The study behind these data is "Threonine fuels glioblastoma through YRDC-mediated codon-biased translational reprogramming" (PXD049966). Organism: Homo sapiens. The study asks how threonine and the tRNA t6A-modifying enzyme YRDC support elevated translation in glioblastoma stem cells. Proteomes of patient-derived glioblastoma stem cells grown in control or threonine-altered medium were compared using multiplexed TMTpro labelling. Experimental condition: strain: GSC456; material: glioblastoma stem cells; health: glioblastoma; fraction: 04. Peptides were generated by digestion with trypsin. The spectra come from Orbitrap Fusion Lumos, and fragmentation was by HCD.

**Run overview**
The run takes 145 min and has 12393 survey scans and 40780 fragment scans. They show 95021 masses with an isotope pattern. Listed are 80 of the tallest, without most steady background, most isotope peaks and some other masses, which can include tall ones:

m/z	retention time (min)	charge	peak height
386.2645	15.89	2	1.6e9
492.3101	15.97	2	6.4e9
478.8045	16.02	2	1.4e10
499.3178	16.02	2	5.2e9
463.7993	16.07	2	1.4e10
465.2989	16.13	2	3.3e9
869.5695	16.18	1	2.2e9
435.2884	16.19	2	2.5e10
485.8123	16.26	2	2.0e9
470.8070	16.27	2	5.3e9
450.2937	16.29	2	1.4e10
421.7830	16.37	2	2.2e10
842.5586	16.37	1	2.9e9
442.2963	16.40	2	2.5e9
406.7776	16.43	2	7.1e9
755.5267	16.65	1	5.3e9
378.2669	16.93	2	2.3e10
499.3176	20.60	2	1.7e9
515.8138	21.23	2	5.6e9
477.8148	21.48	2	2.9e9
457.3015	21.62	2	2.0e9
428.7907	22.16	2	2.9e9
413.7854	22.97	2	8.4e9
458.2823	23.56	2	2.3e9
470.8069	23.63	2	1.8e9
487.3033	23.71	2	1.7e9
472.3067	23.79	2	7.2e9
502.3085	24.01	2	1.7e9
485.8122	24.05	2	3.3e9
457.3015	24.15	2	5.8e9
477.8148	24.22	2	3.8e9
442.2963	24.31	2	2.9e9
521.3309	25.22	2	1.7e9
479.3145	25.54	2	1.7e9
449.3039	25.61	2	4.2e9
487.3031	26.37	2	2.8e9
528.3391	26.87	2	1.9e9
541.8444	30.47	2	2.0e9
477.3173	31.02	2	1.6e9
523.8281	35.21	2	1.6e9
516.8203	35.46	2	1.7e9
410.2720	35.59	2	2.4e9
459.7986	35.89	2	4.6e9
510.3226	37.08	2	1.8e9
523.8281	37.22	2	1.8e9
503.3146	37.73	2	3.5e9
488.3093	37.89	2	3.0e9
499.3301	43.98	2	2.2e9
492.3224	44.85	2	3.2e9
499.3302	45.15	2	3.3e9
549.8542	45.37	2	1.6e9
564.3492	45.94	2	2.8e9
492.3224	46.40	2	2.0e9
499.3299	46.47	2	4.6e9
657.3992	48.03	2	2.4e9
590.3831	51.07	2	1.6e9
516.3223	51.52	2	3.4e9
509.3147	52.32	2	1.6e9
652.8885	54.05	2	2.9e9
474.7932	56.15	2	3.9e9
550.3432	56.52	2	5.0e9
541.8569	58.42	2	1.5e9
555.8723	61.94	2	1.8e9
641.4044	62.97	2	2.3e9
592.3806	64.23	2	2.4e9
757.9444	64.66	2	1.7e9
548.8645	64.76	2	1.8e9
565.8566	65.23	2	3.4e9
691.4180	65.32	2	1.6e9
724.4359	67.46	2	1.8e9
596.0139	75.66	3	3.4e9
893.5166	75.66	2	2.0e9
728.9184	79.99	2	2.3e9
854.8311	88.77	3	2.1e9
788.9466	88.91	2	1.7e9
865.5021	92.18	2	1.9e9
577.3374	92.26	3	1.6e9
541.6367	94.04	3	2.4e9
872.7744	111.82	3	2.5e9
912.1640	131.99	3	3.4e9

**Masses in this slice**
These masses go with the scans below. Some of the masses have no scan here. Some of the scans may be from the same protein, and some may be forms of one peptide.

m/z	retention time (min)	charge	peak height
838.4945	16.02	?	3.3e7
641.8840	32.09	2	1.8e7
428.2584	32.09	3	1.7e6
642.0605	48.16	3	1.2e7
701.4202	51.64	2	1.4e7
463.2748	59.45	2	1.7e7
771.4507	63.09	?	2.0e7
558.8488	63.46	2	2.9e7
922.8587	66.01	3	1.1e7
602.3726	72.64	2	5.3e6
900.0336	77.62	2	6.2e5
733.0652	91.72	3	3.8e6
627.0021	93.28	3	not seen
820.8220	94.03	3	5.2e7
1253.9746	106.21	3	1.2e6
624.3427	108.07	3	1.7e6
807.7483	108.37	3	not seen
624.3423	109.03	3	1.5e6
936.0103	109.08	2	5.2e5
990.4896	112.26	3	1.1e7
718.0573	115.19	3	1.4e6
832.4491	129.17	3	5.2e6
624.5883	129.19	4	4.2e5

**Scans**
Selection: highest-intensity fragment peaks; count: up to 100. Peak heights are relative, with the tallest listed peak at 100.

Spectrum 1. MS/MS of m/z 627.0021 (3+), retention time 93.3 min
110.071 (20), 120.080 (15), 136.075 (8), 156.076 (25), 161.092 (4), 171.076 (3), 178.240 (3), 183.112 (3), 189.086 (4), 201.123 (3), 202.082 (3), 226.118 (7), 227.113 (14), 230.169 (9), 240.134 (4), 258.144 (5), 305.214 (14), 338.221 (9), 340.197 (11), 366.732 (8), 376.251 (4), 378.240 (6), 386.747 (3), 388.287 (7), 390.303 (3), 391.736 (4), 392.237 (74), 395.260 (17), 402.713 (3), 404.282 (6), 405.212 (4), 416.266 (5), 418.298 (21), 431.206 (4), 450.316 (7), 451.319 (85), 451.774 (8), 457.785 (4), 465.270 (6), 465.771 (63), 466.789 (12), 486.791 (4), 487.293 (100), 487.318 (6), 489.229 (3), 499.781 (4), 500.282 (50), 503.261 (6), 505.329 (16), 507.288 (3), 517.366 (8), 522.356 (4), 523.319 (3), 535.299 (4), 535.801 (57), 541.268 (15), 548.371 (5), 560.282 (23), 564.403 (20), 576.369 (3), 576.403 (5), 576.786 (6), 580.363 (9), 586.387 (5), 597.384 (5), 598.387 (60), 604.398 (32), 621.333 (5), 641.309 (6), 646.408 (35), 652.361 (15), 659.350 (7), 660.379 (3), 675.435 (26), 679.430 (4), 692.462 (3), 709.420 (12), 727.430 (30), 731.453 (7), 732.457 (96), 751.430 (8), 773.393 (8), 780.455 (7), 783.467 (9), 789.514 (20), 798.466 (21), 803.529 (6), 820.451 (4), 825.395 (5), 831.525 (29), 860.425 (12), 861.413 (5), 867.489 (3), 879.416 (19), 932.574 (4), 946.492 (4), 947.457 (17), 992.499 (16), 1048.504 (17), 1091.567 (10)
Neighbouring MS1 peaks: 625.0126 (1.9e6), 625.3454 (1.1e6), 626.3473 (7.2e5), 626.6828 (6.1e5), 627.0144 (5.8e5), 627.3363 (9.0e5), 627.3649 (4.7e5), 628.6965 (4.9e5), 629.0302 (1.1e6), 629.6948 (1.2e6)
Interpretation: (tmtpro)-LVEHFC(triox)AEFK(tmtpro) - fairly confident
From: Heat shock protein 105 kDa (HSPH1, Q92598)
Explained peaks:
ion	m/z
H immonium	110.071
F immonium	120.080
intact tag	305.214
a1	390.303
b4++	392.237
b1	418.298
y1	451.319
b5++	465.771
b2	517.366
b6++	541.268
b7++	576.786
y2	598.387
b8++	641.309
b3	646.408
y3-H2O	709.420
y3	727.430
y4-H2O	780.455
b4	783.467
y4	798.466

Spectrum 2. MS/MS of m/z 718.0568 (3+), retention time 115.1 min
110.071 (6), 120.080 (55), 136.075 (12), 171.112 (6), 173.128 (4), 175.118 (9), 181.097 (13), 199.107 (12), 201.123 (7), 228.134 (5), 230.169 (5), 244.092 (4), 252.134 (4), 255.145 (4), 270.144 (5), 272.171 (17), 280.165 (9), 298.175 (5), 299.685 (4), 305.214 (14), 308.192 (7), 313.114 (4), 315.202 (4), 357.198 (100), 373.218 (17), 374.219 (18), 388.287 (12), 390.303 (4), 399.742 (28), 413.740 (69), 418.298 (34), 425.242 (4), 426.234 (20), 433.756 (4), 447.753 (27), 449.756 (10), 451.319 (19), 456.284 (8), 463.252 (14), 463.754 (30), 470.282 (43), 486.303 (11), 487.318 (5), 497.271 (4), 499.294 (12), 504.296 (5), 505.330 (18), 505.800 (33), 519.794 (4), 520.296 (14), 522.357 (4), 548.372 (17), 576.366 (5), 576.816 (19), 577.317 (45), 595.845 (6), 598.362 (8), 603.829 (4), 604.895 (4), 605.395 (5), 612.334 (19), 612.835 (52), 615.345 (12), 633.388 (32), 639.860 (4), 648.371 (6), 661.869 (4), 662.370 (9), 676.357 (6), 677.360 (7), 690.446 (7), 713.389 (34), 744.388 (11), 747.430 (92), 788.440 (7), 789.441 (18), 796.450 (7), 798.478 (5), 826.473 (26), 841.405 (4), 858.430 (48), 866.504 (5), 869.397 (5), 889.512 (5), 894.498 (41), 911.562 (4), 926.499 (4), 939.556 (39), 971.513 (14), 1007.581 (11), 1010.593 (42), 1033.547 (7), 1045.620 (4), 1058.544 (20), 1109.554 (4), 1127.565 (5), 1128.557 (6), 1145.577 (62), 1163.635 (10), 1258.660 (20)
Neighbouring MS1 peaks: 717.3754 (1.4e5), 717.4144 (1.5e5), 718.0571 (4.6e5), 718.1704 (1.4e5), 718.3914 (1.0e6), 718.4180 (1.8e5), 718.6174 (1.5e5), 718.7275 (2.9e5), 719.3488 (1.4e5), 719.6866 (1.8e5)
Interpretation: (tmtpro)-ISQNFLSSINEEITPR - confident
From: Breakpoint cluster region protein (BCR, P11274)
Explained peaks:
ion	m/z
F immonium	120.080
y1	175.118
y2-NH3	255.145
y2	272.171
intact tag	305.214
y3	373.218
a1	390.303
b1	418.298
y4	486.303
b2-H2O	487.318
b2	505.330
a3	605.395
y5	615.345
b3	633.388
y6	744.388
b4	747.430
y7-NH3	841.405
y7	858.430
a5	866.504
b5	894.498
y8	971.513
b6	1007.581
y9	1058.544
y10-H2O	1127.565
y10-NH3	1128.557
y10	1145.577
b8-H2O	1163.635
y11	1258.660

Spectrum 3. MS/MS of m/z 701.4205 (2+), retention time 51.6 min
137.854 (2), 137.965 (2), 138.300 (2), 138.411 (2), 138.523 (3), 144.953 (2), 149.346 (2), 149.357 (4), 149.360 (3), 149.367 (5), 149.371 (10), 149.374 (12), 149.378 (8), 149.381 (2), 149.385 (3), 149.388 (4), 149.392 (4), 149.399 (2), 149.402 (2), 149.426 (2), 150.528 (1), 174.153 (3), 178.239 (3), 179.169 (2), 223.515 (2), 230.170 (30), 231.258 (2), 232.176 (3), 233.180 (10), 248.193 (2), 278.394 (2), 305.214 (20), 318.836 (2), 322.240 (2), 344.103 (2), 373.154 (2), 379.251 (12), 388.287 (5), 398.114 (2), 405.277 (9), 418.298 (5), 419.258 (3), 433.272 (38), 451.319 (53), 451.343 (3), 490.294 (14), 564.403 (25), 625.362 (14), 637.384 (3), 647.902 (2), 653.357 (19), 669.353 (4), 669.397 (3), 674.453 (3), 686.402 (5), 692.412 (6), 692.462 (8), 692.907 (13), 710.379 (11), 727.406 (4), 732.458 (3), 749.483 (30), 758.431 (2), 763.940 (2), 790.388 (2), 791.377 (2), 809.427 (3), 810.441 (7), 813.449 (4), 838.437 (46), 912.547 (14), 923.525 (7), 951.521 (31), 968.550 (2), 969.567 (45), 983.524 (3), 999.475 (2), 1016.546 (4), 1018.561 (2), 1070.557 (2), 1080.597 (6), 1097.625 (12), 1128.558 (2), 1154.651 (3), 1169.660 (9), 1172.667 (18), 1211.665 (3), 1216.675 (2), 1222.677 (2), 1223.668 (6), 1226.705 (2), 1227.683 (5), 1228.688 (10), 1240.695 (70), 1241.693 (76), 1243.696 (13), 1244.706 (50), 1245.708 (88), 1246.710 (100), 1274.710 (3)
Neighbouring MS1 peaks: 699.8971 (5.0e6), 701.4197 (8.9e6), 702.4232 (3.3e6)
Interpretation: (tmtpro)-QGYGQIK(tmtpro) - confident
From: Inositol 1,4,5-trisphosphate receptor-interacting protein (ITPRIP, Q8IWB1)
Explained peaks:
ion	m/z
intact tag	305.214
a1	405.277
b1	433.272
y1	451.319
b2	490.294
y2	564.403
a3	625.362
b3	653.357
y3-H2O	674.453
precursor-H2O++	692.412
y3	692.462
precursor-NH3++	692.907
b4	710.379
y4-NH3	732.458
y4	749.483
a5	810.441
b5	838.437
y5	912.547
a6	923.525
b6	951.521
y6	969.567

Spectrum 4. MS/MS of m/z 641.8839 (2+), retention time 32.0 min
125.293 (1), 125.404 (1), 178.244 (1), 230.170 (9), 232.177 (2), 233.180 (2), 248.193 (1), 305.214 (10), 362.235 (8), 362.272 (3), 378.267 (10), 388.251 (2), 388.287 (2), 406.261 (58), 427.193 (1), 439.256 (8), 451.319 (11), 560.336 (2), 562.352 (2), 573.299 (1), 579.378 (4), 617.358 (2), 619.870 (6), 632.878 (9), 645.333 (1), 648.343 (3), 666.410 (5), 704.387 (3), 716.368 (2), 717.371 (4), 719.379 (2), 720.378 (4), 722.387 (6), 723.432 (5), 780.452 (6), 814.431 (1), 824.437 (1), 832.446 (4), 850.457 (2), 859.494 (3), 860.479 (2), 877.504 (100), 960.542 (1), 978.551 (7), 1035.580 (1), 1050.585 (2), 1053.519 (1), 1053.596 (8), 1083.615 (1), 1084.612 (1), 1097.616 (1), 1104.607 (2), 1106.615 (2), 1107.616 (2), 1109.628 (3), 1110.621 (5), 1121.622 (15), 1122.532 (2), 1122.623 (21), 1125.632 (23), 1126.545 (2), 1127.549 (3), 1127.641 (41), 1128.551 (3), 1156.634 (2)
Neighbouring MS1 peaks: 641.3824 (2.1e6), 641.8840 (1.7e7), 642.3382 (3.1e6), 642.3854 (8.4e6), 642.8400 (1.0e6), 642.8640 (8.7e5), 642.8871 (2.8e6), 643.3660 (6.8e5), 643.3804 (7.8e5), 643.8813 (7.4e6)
Interpretation: (tmtpro)-TPGGSQK(tmtpro) - confident
From: U2 snRNP-associated SURP motif-containing protein (U2SURP, O15042)
Explained peaks:
ion	m/z
intact tag	305.214
a1	378.267
b1	406.261
internal PGGSQ	427.193
y6++	439.256
y1	451.319
b3	560.336
y2-NH3	562.352
y2	579.378
b4	617.358
precursor-H2O++	632.878
y3	666.410
b5	704.387
y4	723.432
y5	780.452
b6-H2O	814.431
b6	832.446
y6-H2O	859.494
y6-NH3	860.479
y6	877.504

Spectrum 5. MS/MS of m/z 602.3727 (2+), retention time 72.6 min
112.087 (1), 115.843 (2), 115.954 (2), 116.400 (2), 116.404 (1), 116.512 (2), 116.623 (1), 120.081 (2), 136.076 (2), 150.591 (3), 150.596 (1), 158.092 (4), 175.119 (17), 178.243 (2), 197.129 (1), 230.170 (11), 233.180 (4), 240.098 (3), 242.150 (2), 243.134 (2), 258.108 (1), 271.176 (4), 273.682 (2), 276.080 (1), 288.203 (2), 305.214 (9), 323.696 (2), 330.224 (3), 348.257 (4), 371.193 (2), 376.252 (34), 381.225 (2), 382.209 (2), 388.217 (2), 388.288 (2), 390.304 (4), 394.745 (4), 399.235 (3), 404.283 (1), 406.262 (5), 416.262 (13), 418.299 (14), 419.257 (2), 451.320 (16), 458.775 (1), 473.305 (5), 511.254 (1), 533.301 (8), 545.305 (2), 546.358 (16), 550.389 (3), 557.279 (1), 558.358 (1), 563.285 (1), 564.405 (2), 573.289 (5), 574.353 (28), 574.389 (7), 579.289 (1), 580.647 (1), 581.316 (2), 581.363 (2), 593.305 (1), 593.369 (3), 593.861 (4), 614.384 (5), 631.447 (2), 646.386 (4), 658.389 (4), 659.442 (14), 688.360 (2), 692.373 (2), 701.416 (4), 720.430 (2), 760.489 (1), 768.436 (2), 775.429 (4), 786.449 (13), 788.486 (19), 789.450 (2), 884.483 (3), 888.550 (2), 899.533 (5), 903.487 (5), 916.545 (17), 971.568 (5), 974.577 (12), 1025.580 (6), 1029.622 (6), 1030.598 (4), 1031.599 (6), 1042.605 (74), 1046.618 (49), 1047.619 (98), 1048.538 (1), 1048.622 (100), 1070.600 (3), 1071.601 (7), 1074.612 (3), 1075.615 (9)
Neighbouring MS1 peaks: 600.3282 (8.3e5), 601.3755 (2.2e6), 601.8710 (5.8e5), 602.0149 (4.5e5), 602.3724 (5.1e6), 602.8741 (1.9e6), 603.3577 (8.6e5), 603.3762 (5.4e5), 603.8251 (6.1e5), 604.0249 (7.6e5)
Interpretation: (tmtpro)-LQLEQLR - fairly confident; else (tmtpro)-IQIEQIR - doubtful
From: Inositol 1,4,5-trisphosphate receptor-interacting protein (ITPRIP, Q8IWB1) (or a close relative)
Explained peaks (best match):
ion	m/z
R-NH3 immonium	112.087
y1-NH3	158.092
y1	175.119
y2-NH3	271.176
y2	288.203
intact tag	305.214
internal QLE	371.193
a1	390.304
y3-NH3	399.235
y3	416.262
b1	418.299
y4	545.305
b2	546.358
precursor-H2O++	593.369
precursor-NH3++	593.861
a3	631.447
y5	658.389
b3	659.442
a4	760.489
y6-H2O	768.436
y6	786.449
b4	788.486
a5	888.550
b5	916.545
b6	1029.622

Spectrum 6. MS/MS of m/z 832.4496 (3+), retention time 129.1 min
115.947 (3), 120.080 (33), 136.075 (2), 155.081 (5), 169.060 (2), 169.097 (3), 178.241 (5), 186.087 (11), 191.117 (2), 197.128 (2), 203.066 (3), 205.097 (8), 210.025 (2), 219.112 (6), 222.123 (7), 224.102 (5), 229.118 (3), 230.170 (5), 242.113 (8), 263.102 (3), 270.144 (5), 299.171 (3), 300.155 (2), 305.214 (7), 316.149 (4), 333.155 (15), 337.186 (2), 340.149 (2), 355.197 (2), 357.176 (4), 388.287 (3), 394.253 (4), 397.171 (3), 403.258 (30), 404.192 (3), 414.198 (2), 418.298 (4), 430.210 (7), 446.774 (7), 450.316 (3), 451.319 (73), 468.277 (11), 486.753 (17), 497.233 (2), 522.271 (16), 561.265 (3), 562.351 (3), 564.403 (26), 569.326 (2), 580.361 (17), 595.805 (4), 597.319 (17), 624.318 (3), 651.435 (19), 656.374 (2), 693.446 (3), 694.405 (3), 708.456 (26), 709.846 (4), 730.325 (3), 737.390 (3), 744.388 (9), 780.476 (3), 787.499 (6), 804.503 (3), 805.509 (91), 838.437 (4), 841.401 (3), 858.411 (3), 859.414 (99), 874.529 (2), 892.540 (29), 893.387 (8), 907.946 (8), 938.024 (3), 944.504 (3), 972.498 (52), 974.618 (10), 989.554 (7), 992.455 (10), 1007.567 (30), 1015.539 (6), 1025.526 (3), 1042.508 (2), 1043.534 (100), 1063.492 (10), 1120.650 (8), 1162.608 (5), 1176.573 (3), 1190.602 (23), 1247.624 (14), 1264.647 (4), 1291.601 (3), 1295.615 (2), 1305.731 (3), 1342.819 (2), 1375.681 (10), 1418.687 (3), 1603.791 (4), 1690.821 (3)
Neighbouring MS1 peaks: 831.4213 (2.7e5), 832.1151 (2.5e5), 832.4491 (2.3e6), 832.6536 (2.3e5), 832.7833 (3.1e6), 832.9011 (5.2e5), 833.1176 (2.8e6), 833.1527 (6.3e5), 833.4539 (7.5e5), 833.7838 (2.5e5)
Interpretation: (tmtpro)-YEFDLAFGQLDSPGSLK(tmtpro) - confident
From: Inositol 1,4,5-trisphosphate receptor-interacting protein (ITPRIP, Q8IWB1)
Explained peaks:
ion	m/z
F immonium	120.080
Y immonium	136.075
internal PG	155.081
internal GQ	186.087
internal AF-CO	191.117
internal DS	203.066
internal FG	205.097
internal AF	219.112
internal SPG-H2O	224.102
internal DL	229.118
internal SPG	242.113
internal FD	263.102
internal GQL	299.171
internal DLA	300.155
intact tag	305.214
internal LDS	316.149
internal FGQ	333.155
internal PGSL	355.197
internal QLD	357.176
y5-H2O++	394.253
y5++	403.258
internal AFGQ	404.192
internal GQLD	414.198
y6++	446.774
y1	451.319
b1	468.277
y2	564.403
a2	569.326
b2	597.319
y3	651.435
y4	708.456
b3	744.388
y5-H2O	787.499
y5	805.509
b4-H2O	841.401
b4	859.414
y6-H2O	874.529
y6	892.540
a5	944.504
b5	972.498
y7-H2O	989.554
y7	1007.567
a6	1015.539
b6-H2O	1025.526
b6	1043.534
y8	1120.650
a7	1162.608
b7	1190.602
b8	1247.624
y10	1305.731
b9	1375.681
b11	1603.791
b12	1690.821

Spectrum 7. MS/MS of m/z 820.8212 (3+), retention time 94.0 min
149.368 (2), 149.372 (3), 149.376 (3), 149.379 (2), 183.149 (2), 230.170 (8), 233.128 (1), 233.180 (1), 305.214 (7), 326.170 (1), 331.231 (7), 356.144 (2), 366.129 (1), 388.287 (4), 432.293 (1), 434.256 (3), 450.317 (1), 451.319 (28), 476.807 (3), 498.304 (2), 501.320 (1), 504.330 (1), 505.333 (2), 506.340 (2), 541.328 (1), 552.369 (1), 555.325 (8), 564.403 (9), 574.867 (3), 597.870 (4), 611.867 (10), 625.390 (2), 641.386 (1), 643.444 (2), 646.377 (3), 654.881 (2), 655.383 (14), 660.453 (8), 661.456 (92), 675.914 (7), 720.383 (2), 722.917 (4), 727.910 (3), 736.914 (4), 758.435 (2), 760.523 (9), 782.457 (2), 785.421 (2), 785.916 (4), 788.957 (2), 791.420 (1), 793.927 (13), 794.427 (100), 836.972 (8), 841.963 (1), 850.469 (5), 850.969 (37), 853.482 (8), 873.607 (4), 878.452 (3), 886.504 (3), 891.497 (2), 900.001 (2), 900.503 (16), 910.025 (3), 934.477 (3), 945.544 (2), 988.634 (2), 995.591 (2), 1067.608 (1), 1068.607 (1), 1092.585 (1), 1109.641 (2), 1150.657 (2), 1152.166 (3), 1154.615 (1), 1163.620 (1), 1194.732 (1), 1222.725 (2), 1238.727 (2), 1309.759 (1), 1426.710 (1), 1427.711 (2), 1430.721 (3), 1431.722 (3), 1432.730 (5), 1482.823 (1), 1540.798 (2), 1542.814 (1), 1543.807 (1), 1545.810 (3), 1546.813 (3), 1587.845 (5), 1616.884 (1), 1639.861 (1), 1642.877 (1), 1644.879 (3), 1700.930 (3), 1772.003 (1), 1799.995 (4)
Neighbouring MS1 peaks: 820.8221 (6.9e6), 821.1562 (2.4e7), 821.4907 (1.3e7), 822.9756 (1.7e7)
Interpretation: (tmtpro)-EK(tmtpro)ENLSYDLVPLK(tmtpro) - confident
From: Heat shock protein 105 kDa (HSPH1, Q92598)
Explained peaks:
ion	m/z
intact tag	305.214
y3++	331.231
internal SYD	366.129
b1	434.256
y1	451.319
b3++	498.304
b4++	555.325
y2	564.403
b5++	611.867
y3-H2O	643.444
b6-H2O++	646.377
b6++	655.383
y3	661.456
b7-H2O++	727.910
b7++	736.914
y4	760.523
b8-H2O++	785.421
b8-NH3++	785.916
b8++	794.427
b9-H2O++	841.963
b9++	850.969
y5	873.607
b10-H2O++	891.497
b10++	900.503
y6	988.634
b3	995.591
b4	1109.641
a5	1194.732
b5	1222.725
y8	1238.727
b6	1309.759
b8	1587.845
b9	1700.930
a10	1772.003
b10	1799.995

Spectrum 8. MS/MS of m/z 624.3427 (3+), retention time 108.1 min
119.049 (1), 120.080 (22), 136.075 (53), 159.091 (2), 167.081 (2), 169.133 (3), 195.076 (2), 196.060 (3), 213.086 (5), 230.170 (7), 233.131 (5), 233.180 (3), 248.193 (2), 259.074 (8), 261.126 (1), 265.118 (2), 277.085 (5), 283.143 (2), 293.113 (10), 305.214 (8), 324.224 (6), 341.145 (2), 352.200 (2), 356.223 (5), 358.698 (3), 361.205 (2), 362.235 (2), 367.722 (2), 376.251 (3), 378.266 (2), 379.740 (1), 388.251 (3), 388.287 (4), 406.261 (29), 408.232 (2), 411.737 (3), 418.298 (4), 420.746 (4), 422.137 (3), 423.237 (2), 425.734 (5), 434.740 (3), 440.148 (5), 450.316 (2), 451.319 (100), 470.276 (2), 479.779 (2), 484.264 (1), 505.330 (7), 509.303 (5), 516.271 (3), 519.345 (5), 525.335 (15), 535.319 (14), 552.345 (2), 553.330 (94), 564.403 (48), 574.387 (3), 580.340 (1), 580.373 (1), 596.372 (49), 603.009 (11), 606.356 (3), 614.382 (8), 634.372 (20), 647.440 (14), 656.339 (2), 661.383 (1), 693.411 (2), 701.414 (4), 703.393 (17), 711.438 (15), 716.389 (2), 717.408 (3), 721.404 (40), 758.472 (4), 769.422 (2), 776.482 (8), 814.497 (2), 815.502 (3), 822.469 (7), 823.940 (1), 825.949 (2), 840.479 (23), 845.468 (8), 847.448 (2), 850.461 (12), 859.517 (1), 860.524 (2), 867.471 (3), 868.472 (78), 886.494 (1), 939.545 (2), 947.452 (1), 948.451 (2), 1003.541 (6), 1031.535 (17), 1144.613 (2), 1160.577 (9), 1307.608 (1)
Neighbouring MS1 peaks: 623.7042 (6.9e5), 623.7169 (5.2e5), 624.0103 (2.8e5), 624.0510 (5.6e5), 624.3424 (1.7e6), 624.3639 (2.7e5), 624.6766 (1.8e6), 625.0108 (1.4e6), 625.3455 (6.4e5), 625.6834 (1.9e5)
Interpretation: (tmtpro)-TLDSFYEM(ox)LK(tmtpro) - confident
From: Inositol 1,4,5-trisphosphate receptor-interacting protein (ITPRIP, Q8IWB1)
Explained peaks:
ion	m/z
F immonium	120.080
Y immonium	136.075
internal M(ox)L-CO	233.131
internal EM(ox)-H2O	259.074
internal M(ox)L	261.126
internal YE-CO	265.118
internal EM(ox)	277.085
internal YE	293.113
intact tag	305.214
y3-CH4SO++	324.224
y3++	356.223
a1	378.266
b1	406.261
y4-H2O++	411.737
y4++	420.746
internal YEM(ox)-H2O	422.137
internal YEM(ox)	440.148
y1	451.319
b2	519.345
y2	564.403
precursor-CH4SO+++	603.009
b3	634.372
y3-CH4SO	647.440
a4	693.411
b4-H2O	703.393
y3	711.438
b4	721.404
y4-CH4SO	776.482
y4-H2O	822.469
y4	840.479
b5-H2O	850.461
b5	868.472
y5-CH4SO	939.545
y5	1003.541
b6	1031.535
b7	1160.577
b8	1307.608

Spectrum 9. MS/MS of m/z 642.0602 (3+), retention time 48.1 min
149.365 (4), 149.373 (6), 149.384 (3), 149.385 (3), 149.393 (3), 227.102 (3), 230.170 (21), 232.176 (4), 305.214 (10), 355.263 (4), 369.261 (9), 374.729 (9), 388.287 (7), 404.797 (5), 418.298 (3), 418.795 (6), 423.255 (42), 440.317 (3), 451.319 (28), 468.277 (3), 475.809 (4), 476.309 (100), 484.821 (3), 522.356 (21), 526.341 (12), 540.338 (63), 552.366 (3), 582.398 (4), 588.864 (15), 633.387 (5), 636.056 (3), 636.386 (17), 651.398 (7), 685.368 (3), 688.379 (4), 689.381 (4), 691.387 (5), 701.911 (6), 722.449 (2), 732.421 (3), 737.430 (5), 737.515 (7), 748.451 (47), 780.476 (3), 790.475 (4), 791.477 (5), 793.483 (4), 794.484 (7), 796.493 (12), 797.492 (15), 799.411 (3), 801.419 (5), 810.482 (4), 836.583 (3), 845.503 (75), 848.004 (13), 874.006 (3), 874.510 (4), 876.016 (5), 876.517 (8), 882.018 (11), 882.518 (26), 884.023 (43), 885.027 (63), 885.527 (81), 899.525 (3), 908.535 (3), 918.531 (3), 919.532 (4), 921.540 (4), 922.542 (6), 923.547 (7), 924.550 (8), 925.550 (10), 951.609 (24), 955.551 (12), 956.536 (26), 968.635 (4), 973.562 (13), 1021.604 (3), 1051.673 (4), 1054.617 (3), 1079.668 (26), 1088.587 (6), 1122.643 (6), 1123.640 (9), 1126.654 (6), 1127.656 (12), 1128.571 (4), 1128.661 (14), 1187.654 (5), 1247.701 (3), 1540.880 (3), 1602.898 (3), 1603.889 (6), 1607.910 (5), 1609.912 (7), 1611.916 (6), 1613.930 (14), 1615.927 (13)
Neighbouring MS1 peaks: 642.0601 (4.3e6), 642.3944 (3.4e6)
Interpretation: (tmtpro)-K(tmtpro)VDQPPEAK(tmtpro) - confident
From: Heat shock protein 105 kDa (HSPH1, Q92598)
Explained peaks:
ion	m/z
internal PE	227.102
intact tag	305.214
b1++	369.261
y4++	374.729
b2++	418.795
y5++	423.255
y1	451.319
b3++	476.309
y2	522.356
b4++	540.338
b5++	588.864
y3-H2O	633.387
precursor-H2O+++	636.056
precursor-NH3+++	636.386
y3	651.398
b7++	701.911
b8++	737.430
b1	737.515
y4	748.451
b2	836.583
y5	845.503
b3	951.609
y6-H2O	955.551
y6-NH3	956.536
y6	973.562
a4	1051.673
b4	1079.668
y7	1088.587
y8	1187.654

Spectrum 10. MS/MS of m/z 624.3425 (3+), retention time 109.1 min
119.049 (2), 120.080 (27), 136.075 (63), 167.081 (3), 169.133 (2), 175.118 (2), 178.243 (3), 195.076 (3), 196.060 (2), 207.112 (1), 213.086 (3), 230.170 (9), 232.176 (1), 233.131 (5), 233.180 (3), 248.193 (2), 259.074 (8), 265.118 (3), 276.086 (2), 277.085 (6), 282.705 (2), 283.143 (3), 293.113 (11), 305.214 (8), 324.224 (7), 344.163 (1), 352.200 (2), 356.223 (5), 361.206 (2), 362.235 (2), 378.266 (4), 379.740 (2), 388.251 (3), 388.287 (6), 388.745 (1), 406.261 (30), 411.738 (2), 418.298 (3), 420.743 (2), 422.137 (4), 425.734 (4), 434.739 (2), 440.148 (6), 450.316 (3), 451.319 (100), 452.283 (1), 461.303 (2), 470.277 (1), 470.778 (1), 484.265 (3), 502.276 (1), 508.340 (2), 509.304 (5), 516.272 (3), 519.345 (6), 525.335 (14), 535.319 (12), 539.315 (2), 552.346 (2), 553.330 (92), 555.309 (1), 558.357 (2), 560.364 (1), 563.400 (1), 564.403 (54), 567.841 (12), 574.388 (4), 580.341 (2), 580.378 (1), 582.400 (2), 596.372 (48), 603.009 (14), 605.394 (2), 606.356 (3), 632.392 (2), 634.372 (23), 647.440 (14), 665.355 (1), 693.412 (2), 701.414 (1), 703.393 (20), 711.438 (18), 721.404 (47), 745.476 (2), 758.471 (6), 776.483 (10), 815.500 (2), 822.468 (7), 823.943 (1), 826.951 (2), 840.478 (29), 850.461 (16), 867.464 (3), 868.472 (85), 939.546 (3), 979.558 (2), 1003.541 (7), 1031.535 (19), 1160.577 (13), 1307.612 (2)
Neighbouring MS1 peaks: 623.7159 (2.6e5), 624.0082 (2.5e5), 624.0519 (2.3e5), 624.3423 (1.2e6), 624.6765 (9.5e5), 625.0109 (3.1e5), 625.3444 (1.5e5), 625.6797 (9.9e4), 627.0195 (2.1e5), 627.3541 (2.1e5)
Same precursor as scan 8. The peaks in common include scan 8's b8, y1, y2, y3, y3++, y4, y4++ and y5.
Interpretation: (tmtpro)-TLDSFYEM(ox)LK(tmtpro) - confident
From: Inositol 1,4,5-trisphosphate receptor-interacting protein (ITPRIP, Q8IWB1)
Explained peaks:
ion	m/z
F immonium	120.080
Y immonium	136.075
internal EM(ox)-H2O	259.074
internal YE-CO	265.118
internal EM(ox)	277.085
y2++	282.705
internal YE	293.113
intact tag	305.214
y3-CH4SO++	324.224
y3++	356.223
a1	378.266
y4-CH4SO++	388.745
b1	406.261
y4-H2O++	411.738
y4++	420.743
internal YEM(ox)-H2O	422.137
internal YEM(ox)	440.148
y1	451.319
y5-CH4SO++	470.277
y5-CH4SO++ iso1	470.778
y5++	502.276
b2	519.345
y2	564.403
precursor-CH4SO+++	603.009
b3	634.372
y3-CH4SO	647.440
a4	693.412
b4-H2O	703.393
y3	711.438
b4	721.404
y4-CH4SO	776.483
y4-H2O	822.468
y4	840.478
b5-H2O	850.461
b5	868.472
y5-CH4SO	939.546
y5	1003.541
b6	1031.535
b7	1160.577
b8	1307.612

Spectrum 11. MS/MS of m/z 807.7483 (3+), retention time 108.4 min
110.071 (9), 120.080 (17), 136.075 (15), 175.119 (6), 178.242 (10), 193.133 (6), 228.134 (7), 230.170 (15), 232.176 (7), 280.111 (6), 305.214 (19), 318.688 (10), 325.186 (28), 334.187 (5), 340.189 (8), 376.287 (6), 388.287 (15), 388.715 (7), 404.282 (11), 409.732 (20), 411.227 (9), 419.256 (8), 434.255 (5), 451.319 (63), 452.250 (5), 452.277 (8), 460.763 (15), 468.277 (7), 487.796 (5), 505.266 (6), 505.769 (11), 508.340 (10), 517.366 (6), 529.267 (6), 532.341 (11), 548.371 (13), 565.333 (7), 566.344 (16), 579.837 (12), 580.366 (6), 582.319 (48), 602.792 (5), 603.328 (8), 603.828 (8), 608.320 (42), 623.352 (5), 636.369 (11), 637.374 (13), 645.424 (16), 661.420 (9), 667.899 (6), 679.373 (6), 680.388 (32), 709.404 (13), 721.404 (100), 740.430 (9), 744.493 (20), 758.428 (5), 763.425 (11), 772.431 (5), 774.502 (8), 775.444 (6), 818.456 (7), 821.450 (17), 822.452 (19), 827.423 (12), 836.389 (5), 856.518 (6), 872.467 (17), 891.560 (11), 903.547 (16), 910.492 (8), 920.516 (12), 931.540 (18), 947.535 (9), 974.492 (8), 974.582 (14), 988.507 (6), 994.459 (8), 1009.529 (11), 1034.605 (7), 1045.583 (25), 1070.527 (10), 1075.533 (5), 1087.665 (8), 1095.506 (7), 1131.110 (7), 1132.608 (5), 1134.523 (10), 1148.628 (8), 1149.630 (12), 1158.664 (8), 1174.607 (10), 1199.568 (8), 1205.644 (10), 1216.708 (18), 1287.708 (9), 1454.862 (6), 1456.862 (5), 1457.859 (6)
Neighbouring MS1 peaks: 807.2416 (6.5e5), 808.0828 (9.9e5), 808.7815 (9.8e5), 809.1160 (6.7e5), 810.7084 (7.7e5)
Interpretation: (tmtpro)-STDLPLNIEC(cam)FM(ox)NDK(tmtpro) - confident
From: Heat shock protein 105 kDa (HSPH1, Q92598)
Explained peaks:
ion	m/z
F immonium	120.080
intact tag	305.214
internal PLN	325.186
y1	451.319
y2	566.344
b3	608.320
y3	680.388
b4	721.404
y4-CH4SO	763.425
b5	818.456
y4	827.423
a6	903.547
y5-CH4SO	910.492
b6	931.540
y5	974.492
b7	1045.583
y6-CH4SO	1070.527
y6	1134.523
b8	1158.664
y7-CH4SO	1199.568
b9	1287.708

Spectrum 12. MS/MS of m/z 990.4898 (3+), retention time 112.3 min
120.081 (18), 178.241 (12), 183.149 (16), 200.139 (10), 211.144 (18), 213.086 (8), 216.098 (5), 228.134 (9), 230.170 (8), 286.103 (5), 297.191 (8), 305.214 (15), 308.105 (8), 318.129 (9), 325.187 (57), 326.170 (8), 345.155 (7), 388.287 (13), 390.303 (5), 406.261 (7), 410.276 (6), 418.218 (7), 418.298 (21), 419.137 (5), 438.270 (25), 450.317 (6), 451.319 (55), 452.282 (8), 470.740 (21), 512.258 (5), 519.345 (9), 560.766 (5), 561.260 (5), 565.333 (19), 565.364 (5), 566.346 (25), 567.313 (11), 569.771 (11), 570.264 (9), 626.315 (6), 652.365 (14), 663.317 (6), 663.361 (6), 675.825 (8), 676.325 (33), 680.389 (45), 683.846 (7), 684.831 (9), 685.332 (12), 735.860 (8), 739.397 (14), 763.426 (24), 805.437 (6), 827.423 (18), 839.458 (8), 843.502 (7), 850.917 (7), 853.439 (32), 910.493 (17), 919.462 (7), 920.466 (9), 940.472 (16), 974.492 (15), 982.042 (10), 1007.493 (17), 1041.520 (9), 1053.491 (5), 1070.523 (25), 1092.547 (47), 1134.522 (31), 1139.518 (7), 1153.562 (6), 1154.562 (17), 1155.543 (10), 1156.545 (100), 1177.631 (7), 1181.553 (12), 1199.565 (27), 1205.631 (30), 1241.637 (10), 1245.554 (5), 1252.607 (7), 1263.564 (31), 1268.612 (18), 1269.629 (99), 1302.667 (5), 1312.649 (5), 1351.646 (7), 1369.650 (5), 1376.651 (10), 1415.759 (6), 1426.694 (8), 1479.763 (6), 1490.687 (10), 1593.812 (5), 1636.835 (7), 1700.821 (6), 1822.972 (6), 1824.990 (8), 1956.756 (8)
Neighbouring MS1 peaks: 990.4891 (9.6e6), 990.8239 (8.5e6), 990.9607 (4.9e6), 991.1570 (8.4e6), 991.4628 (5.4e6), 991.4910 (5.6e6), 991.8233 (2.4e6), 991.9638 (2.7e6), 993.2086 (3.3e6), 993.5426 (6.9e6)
Against scan 11, the neutral mass is about 548.22 Da heavier. Shared peaks include that scan's y1, y2, y3, y4, y5 and y6. Shifted by that mass: that scan's b3 to 1156.545 (b8 here), b4 to 1269.629 (b9 here), b6 to 1479.763 (b11 here), b7 to 1593.812 (b12 here).
Interpretation: (tmtpro)-LM(ox)SSNSTDLPLNIEC(cam)FM(ox)NDK(tmtpro) - confident
From: Heat shock protein 105 kDa (HSPH1, Q92598)
Explained peaks:
ion	m/z
F immonium	120.081
internal LP-CO	183.149
internal LN-CO	200.139
internal LP	211.144
internal LN	228.134
intact tag	305.214
internal C(cam)F	308.105
internal PLN	325.187
internal DLP	326.170
a1	390.303
b1	418.298
internal LPLN	438.270
y1	451.319
b2	565.333
y2	566.346
internal PLNIE	567.313
b3	652.365
y3-NH3	663.361
y3	680.389
b4	739.397
y4-CH4SO	763.426
y4	827.423
y11++	850.917
b5	853.439
y5-CH4SO	910.493
b6	940.472
y5	974.492
b7	1041.520
y6-CH4SO	1070.523
b8-CH4SO	1092.547
y6	1134.522
b8-NH3	1139.518
b8	1156.545
y7-CH4SO	1199.565
b9-CH4SO	1205.631
a9	1241.637
y7-H2O	1245.554
b9-NH3	1252.607
y7	1263.564
b9	1269.629
y8-CH4SO	1312.649
y8	1376.651
b11-CH4SO	1415.759
y9-CH4SO	1426.694
b11	1479.763
y9	1490.687
b12	1593.812
y11-CH4SO	1636.835
y11	1700.821

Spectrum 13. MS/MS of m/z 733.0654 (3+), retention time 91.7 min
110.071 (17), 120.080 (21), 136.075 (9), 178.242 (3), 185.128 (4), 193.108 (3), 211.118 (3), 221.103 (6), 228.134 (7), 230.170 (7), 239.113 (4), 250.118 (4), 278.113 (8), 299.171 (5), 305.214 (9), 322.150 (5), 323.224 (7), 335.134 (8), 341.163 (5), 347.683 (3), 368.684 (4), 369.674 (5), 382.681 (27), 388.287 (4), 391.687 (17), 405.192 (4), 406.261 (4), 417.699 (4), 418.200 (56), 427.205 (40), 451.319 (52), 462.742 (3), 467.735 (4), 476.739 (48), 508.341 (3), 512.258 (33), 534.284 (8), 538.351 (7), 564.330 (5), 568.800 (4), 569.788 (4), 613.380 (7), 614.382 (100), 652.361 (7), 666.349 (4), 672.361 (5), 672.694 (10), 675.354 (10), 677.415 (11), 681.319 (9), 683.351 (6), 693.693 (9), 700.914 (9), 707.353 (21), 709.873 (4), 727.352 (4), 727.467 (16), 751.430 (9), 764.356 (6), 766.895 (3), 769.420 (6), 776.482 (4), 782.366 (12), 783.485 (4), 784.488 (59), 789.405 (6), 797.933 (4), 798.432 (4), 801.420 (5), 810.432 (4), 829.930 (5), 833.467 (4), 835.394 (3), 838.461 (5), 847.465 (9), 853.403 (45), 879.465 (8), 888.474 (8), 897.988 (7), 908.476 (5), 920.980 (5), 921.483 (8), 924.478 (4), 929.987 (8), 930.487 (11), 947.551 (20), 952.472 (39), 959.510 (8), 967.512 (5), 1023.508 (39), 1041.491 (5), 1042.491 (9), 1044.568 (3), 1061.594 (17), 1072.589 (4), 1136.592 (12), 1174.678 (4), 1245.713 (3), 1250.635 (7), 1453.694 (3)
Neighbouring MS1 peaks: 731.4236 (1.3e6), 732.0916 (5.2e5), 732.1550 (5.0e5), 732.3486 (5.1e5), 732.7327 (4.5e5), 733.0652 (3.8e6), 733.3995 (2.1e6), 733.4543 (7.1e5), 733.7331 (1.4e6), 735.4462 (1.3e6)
Interpretation: (tmtpro)-NDM(ox)TAVALNYGIYK(tmtpro) - confident
From: Heat shock protein 105 kDa (HSPH1, Q92598)
Explained peaks:
ion	m/z
Y immonium	136.075
internal AL	185.128
internal LN	228.134
internal NY-CO	250.118
internal NY	278.113
internal ALN	299.171
intact tag	305.214
internal NYG	335.134
y1	451.319
b2	534.284
y2	614.382
b3	681.319
y3	727.467
b4-H2O	764.356
b4	782.366
y4	784.488
b5-CH4SO	789.405
b5-H2O	835.394
b5	853.403
b6-CH4SO	888.474
a6	924.478
y5	947.551
b6	952.472
b7-CH4SO	959.510
b7	1023.508
y6-NH3	1044.568
y6	1061.594
b8-CH4SO	1072.589
b8	1136.592
y7	1174.678
y8	1245.713
b9	1250.635
b11-NH3	1453.694

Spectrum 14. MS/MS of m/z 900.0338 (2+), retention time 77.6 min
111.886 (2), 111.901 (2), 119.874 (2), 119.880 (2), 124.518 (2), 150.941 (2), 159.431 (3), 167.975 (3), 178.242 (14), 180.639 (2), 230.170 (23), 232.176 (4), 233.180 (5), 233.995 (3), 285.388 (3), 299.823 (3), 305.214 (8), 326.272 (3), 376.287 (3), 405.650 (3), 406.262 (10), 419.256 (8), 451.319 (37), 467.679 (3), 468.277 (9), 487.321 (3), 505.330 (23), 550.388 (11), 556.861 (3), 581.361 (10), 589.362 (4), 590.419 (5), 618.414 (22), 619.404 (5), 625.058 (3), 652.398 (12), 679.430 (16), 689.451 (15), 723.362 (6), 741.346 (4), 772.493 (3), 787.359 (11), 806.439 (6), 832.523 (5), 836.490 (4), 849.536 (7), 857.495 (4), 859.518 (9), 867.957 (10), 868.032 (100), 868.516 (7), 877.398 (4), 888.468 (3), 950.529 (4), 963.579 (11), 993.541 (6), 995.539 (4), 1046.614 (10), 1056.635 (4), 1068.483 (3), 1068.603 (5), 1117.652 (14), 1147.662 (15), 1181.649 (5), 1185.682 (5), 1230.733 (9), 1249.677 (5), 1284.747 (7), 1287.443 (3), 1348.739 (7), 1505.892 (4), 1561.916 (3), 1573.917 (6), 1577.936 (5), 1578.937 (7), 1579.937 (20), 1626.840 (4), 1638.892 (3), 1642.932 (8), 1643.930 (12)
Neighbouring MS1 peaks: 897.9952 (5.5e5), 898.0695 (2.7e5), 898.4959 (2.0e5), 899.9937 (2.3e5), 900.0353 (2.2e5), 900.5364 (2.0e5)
Interpretation: (tmtpro)-TVIAM(ox)NGIEVK(tmtpro) - confident
From: Breakpoint cluster region protein (BCR, P11274)
Explained peaks:
ion	m/z
intact tag	305.214
b1	406.262
y1	451.319
b2-H2O	487.321
b2	505.330
y2	550.388
a3	590.419
b3	618.414
y3	679.430
b4	689.451
b5-CH4SO	772.493
b5	836.490
y5	849.536
precursor-CH4SO++	868.032
b6	950.529
y6	963.579
y7-CH4SO	1046.614
b8-CH4SO	1056.635
y8-CH4SO	1117.652
y8	1181.649
b9-CH4SO	1185.682
y9-CH4SO	1230.733
b9	1249.677
b10-CH4SO	1284.747
b10	1348.739

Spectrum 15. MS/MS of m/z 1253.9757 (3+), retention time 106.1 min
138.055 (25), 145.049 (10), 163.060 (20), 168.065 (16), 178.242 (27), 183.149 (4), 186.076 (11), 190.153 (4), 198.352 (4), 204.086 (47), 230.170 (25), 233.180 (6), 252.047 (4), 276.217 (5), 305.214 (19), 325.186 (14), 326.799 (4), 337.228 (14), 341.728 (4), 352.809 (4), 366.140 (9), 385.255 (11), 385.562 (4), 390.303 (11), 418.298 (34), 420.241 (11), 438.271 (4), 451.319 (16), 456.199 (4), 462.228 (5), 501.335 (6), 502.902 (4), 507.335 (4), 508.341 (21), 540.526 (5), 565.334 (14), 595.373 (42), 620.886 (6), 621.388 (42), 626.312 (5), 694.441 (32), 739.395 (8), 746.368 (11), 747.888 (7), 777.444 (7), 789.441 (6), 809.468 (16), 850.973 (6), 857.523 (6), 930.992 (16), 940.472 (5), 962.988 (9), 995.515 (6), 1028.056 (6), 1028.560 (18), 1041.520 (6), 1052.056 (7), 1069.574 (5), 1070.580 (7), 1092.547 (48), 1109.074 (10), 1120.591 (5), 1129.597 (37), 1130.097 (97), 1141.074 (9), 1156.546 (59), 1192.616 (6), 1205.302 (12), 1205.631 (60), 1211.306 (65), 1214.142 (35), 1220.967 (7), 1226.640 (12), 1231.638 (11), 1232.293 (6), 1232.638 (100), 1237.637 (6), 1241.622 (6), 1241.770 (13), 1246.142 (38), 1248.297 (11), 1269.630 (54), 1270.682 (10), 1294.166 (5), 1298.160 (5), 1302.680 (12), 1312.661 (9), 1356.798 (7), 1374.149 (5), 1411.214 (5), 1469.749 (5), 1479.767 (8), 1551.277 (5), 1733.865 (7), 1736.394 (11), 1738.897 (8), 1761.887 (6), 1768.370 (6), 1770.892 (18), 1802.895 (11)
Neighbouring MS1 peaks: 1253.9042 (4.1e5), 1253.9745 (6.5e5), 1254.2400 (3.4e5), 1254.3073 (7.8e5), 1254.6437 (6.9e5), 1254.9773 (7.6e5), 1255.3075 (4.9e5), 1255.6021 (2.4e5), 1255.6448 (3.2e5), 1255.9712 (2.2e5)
Relative to scan 12, this peptide measures about 790.46 Da heavier. Recurring here: scan 12's b2, b4, b6, b7, b8, b9, b11 and y1. Shifted by that mass, divided by the ion's charge: that scan's y2 to 1356.798 (y7 here), y11++ to 1246.142 (y16++ here).
Interpretation: (tmtpro)-LM(ox)SSNSTDLPLNIEC(cam)FM(ox)NDK(tmtpro)DVSGK(tmtpro) - confident
From: Heat shock protein 105 kDa (HSPH1, Q92598)
Explained peaks:
ion	m/z
intact tag	305.214
internal PLN	325.186
a1	390.303
b1	418.298
internal LPLN	438.271
y1	451.319
b2-CH4SO	501.335
y2	508.341
b2	565.334
y3	595.373
y6++	621.388
y4	694.441
b4	739.395
b5-CH4SO	789.441
y5	809.468
y11-CH4SO++	930.992
b6	940.472
y11++	962.988
b7	1041.520
b8-CH4SO	1092.547
y14-CH4SO++	1109.074
y14++	1141.074
b8	1156.546
b9-CH4SO	1205.631
y16-CH4SO++	1214.142
precursor-CH4SO+++	1232.638
y16-NH3++	1237.637
y6	1241.770
y16++	1246.142
precursor-NH3+++	1248.297
b9	1269.630
y17-CH4SO++	1270.682
y17-NH3++	1294.166
y17++	1302.680
y7	1356.798
b11	1479.767

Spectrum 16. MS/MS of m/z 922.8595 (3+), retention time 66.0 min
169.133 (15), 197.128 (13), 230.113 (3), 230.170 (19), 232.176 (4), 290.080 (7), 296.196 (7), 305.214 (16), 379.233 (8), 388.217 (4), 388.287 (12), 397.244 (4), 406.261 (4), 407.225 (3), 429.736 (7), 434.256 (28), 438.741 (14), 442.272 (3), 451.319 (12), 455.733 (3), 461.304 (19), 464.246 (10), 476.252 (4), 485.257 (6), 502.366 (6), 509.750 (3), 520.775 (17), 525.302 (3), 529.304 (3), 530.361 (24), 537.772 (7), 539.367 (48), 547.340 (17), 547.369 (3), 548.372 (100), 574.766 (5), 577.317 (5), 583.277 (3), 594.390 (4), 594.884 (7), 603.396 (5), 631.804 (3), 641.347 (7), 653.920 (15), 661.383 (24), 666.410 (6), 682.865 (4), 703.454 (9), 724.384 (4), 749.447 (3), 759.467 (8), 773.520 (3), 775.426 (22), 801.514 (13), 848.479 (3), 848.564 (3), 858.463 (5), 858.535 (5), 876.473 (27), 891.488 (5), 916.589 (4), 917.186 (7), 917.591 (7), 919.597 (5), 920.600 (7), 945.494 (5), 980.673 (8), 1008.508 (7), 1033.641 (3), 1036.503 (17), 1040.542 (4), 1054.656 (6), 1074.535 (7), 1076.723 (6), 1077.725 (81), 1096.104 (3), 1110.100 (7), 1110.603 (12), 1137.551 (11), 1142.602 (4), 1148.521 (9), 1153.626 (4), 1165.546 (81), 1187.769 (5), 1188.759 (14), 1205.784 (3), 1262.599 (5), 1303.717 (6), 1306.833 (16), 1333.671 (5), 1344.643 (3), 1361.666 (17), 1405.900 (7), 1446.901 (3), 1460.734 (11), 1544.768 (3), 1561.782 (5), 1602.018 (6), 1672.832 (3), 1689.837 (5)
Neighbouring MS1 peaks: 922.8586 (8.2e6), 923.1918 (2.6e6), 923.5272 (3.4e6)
Interpretation: (tmtpro)-ELNNTC(cam)EPVVTQPK(tmtpro)PK(tmtpro) - confident
From: Heat shock protein 105 kDa (HSPH1, Q92598)
Explained peaks:
ion	m/z
internal PV-CO	169.133
internal PV	197.128
internal TQ	230.113
internal C(cam)E	290.080
internal PVV	296.196
intact tag	305.214
internal PVVT	397.244
a1	406.261
b1	434.256
y1	451.319
internal PVVTQ	525.302
y2-H2O	530.361
y4++	539.367
b2	547.340
y2	548.372
y5-NH3++	594.884
y5++	603.396
y6++	653.920
b3	661.383
y7++	703.454
internal TQPK(tmtpro)	759.467
b4	775.426
y9++	801.514
a5	848.479
b5-H2O	858.463
b5	876.473
precursor-NH3+++	917.186
y3	980.673
a6	1008.508
b6	1036.503
y4	1077.725
b14++	1110.100
b14++ iso1	1110.603
a7	1137.551
b7-NH3	1148.521
b7	1165.546
y5-NH3	1188.759
y5	1205.784
b8	1262.599
y6	1306.833
a9	1333.671
b9-NH3	1344.643
b9	1361.666
y7	1405.900
b10	1460.734
b11-NH3	1544.768
b11	1561.782
y9	1602.018
b12	1689.837

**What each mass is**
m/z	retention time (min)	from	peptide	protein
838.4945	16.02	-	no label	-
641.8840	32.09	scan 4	(tmtpro)-TPGGSQK(tmtpro)	U2SURP
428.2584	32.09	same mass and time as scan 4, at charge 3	(tmtpro)-TPGGSQK(tmtpro)	U2SURP
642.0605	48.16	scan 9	(tmtpro)-K(tmtpro)VDQPPEAK(tmtpro)	HSPH1
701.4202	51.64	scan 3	(tmtpro)-QGYGQIK(tmtpro)	ITPRIP
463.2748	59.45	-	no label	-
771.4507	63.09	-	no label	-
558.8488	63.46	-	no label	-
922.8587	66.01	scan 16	(tmtpro)-ELNNTC(cam)EPVVTQPK(tmtpro)PK(tmtpro)	HSPH1
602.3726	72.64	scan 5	(tmtpro)-LQLEQLR	ITPRIP (or a close relative)
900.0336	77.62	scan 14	(tmtpro)-TVIAM(ox)NGIEVK(tmtpro)	BCR
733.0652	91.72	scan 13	(tmtpro)-NDM(ox)TAVALNYGIYK(tmtpro)	HSPH1
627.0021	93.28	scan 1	(tmtpro)-LVEHFC(triox)AEFK(tmtpro)	HSPH1
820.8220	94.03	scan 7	(tmtpro)-EK(tmtpro)ENLSYDLVPLK(tmtpro)	HSPH1
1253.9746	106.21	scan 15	(tmtpro)-LM(ox)SSNSTDLPLNIEC(cam)FM(ox)NDK(tmtpro)DVSGK(tmtpro)	HSPH1
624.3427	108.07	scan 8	(tmtpro)-TLDSFYEM(ox)LK(tmtpro)	ITPRIP
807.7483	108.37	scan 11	(tmtpro)-STDLPLNIEC(cam)FM(ox)NDK(tmtpro)	HSPH1
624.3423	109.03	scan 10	(tmtpro)-TLDSFYEM(ox)LK(tmtpro)	ITPRIP
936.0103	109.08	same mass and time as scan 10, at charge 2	(tmtpro)-TLDSFYEM(ox)LK(tmtpro)	ITPRIP
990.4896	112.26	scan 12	(tmtpro)-LM(ox)SSNSTDLPLNIEC(cam)FM(ox)NDK(tmtpro)	HSPH1
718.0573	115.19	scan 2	(tmtpro)-ISQNFLSSINEEITPR	BCR
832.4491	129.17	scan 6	(tmtpro)-YEFDLAFGQLDSPGSLK(tmtpro)	ITPRIP
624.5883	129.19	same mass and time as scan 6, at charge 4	(tmtpro)-YEFDLAFGQLDSPGSLK(tmtpro)	ITPRIP

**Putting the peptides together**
- Scans 1, 7, 9, 11, 12, 13, 15 and 16: 8 peptides of Heat shock protein 105 kDa (HSPH1, Q92598). These scans cover residues 83-95, 172-185, 240-249, 276-300, 577-585 and 791-806 of its 858 residues.
- Scans 2 and 14: 2 peptides of Breakpoint cluster region protein (BCR, P11274). These scans cover residues 680-695 and 1018-1028 of its 1271 residues.
- Scans 3, 5, 6, 8 and 10: 4 peptides of Inositol 1,4,5-trisphosphate receptor-interacting protein (ITPRIP, Q8IWB1). These scans cover residues 48-54, 238-244, 319-335 and 516-525 of its 547 residues. 1 of the peptides could also come from a close relative.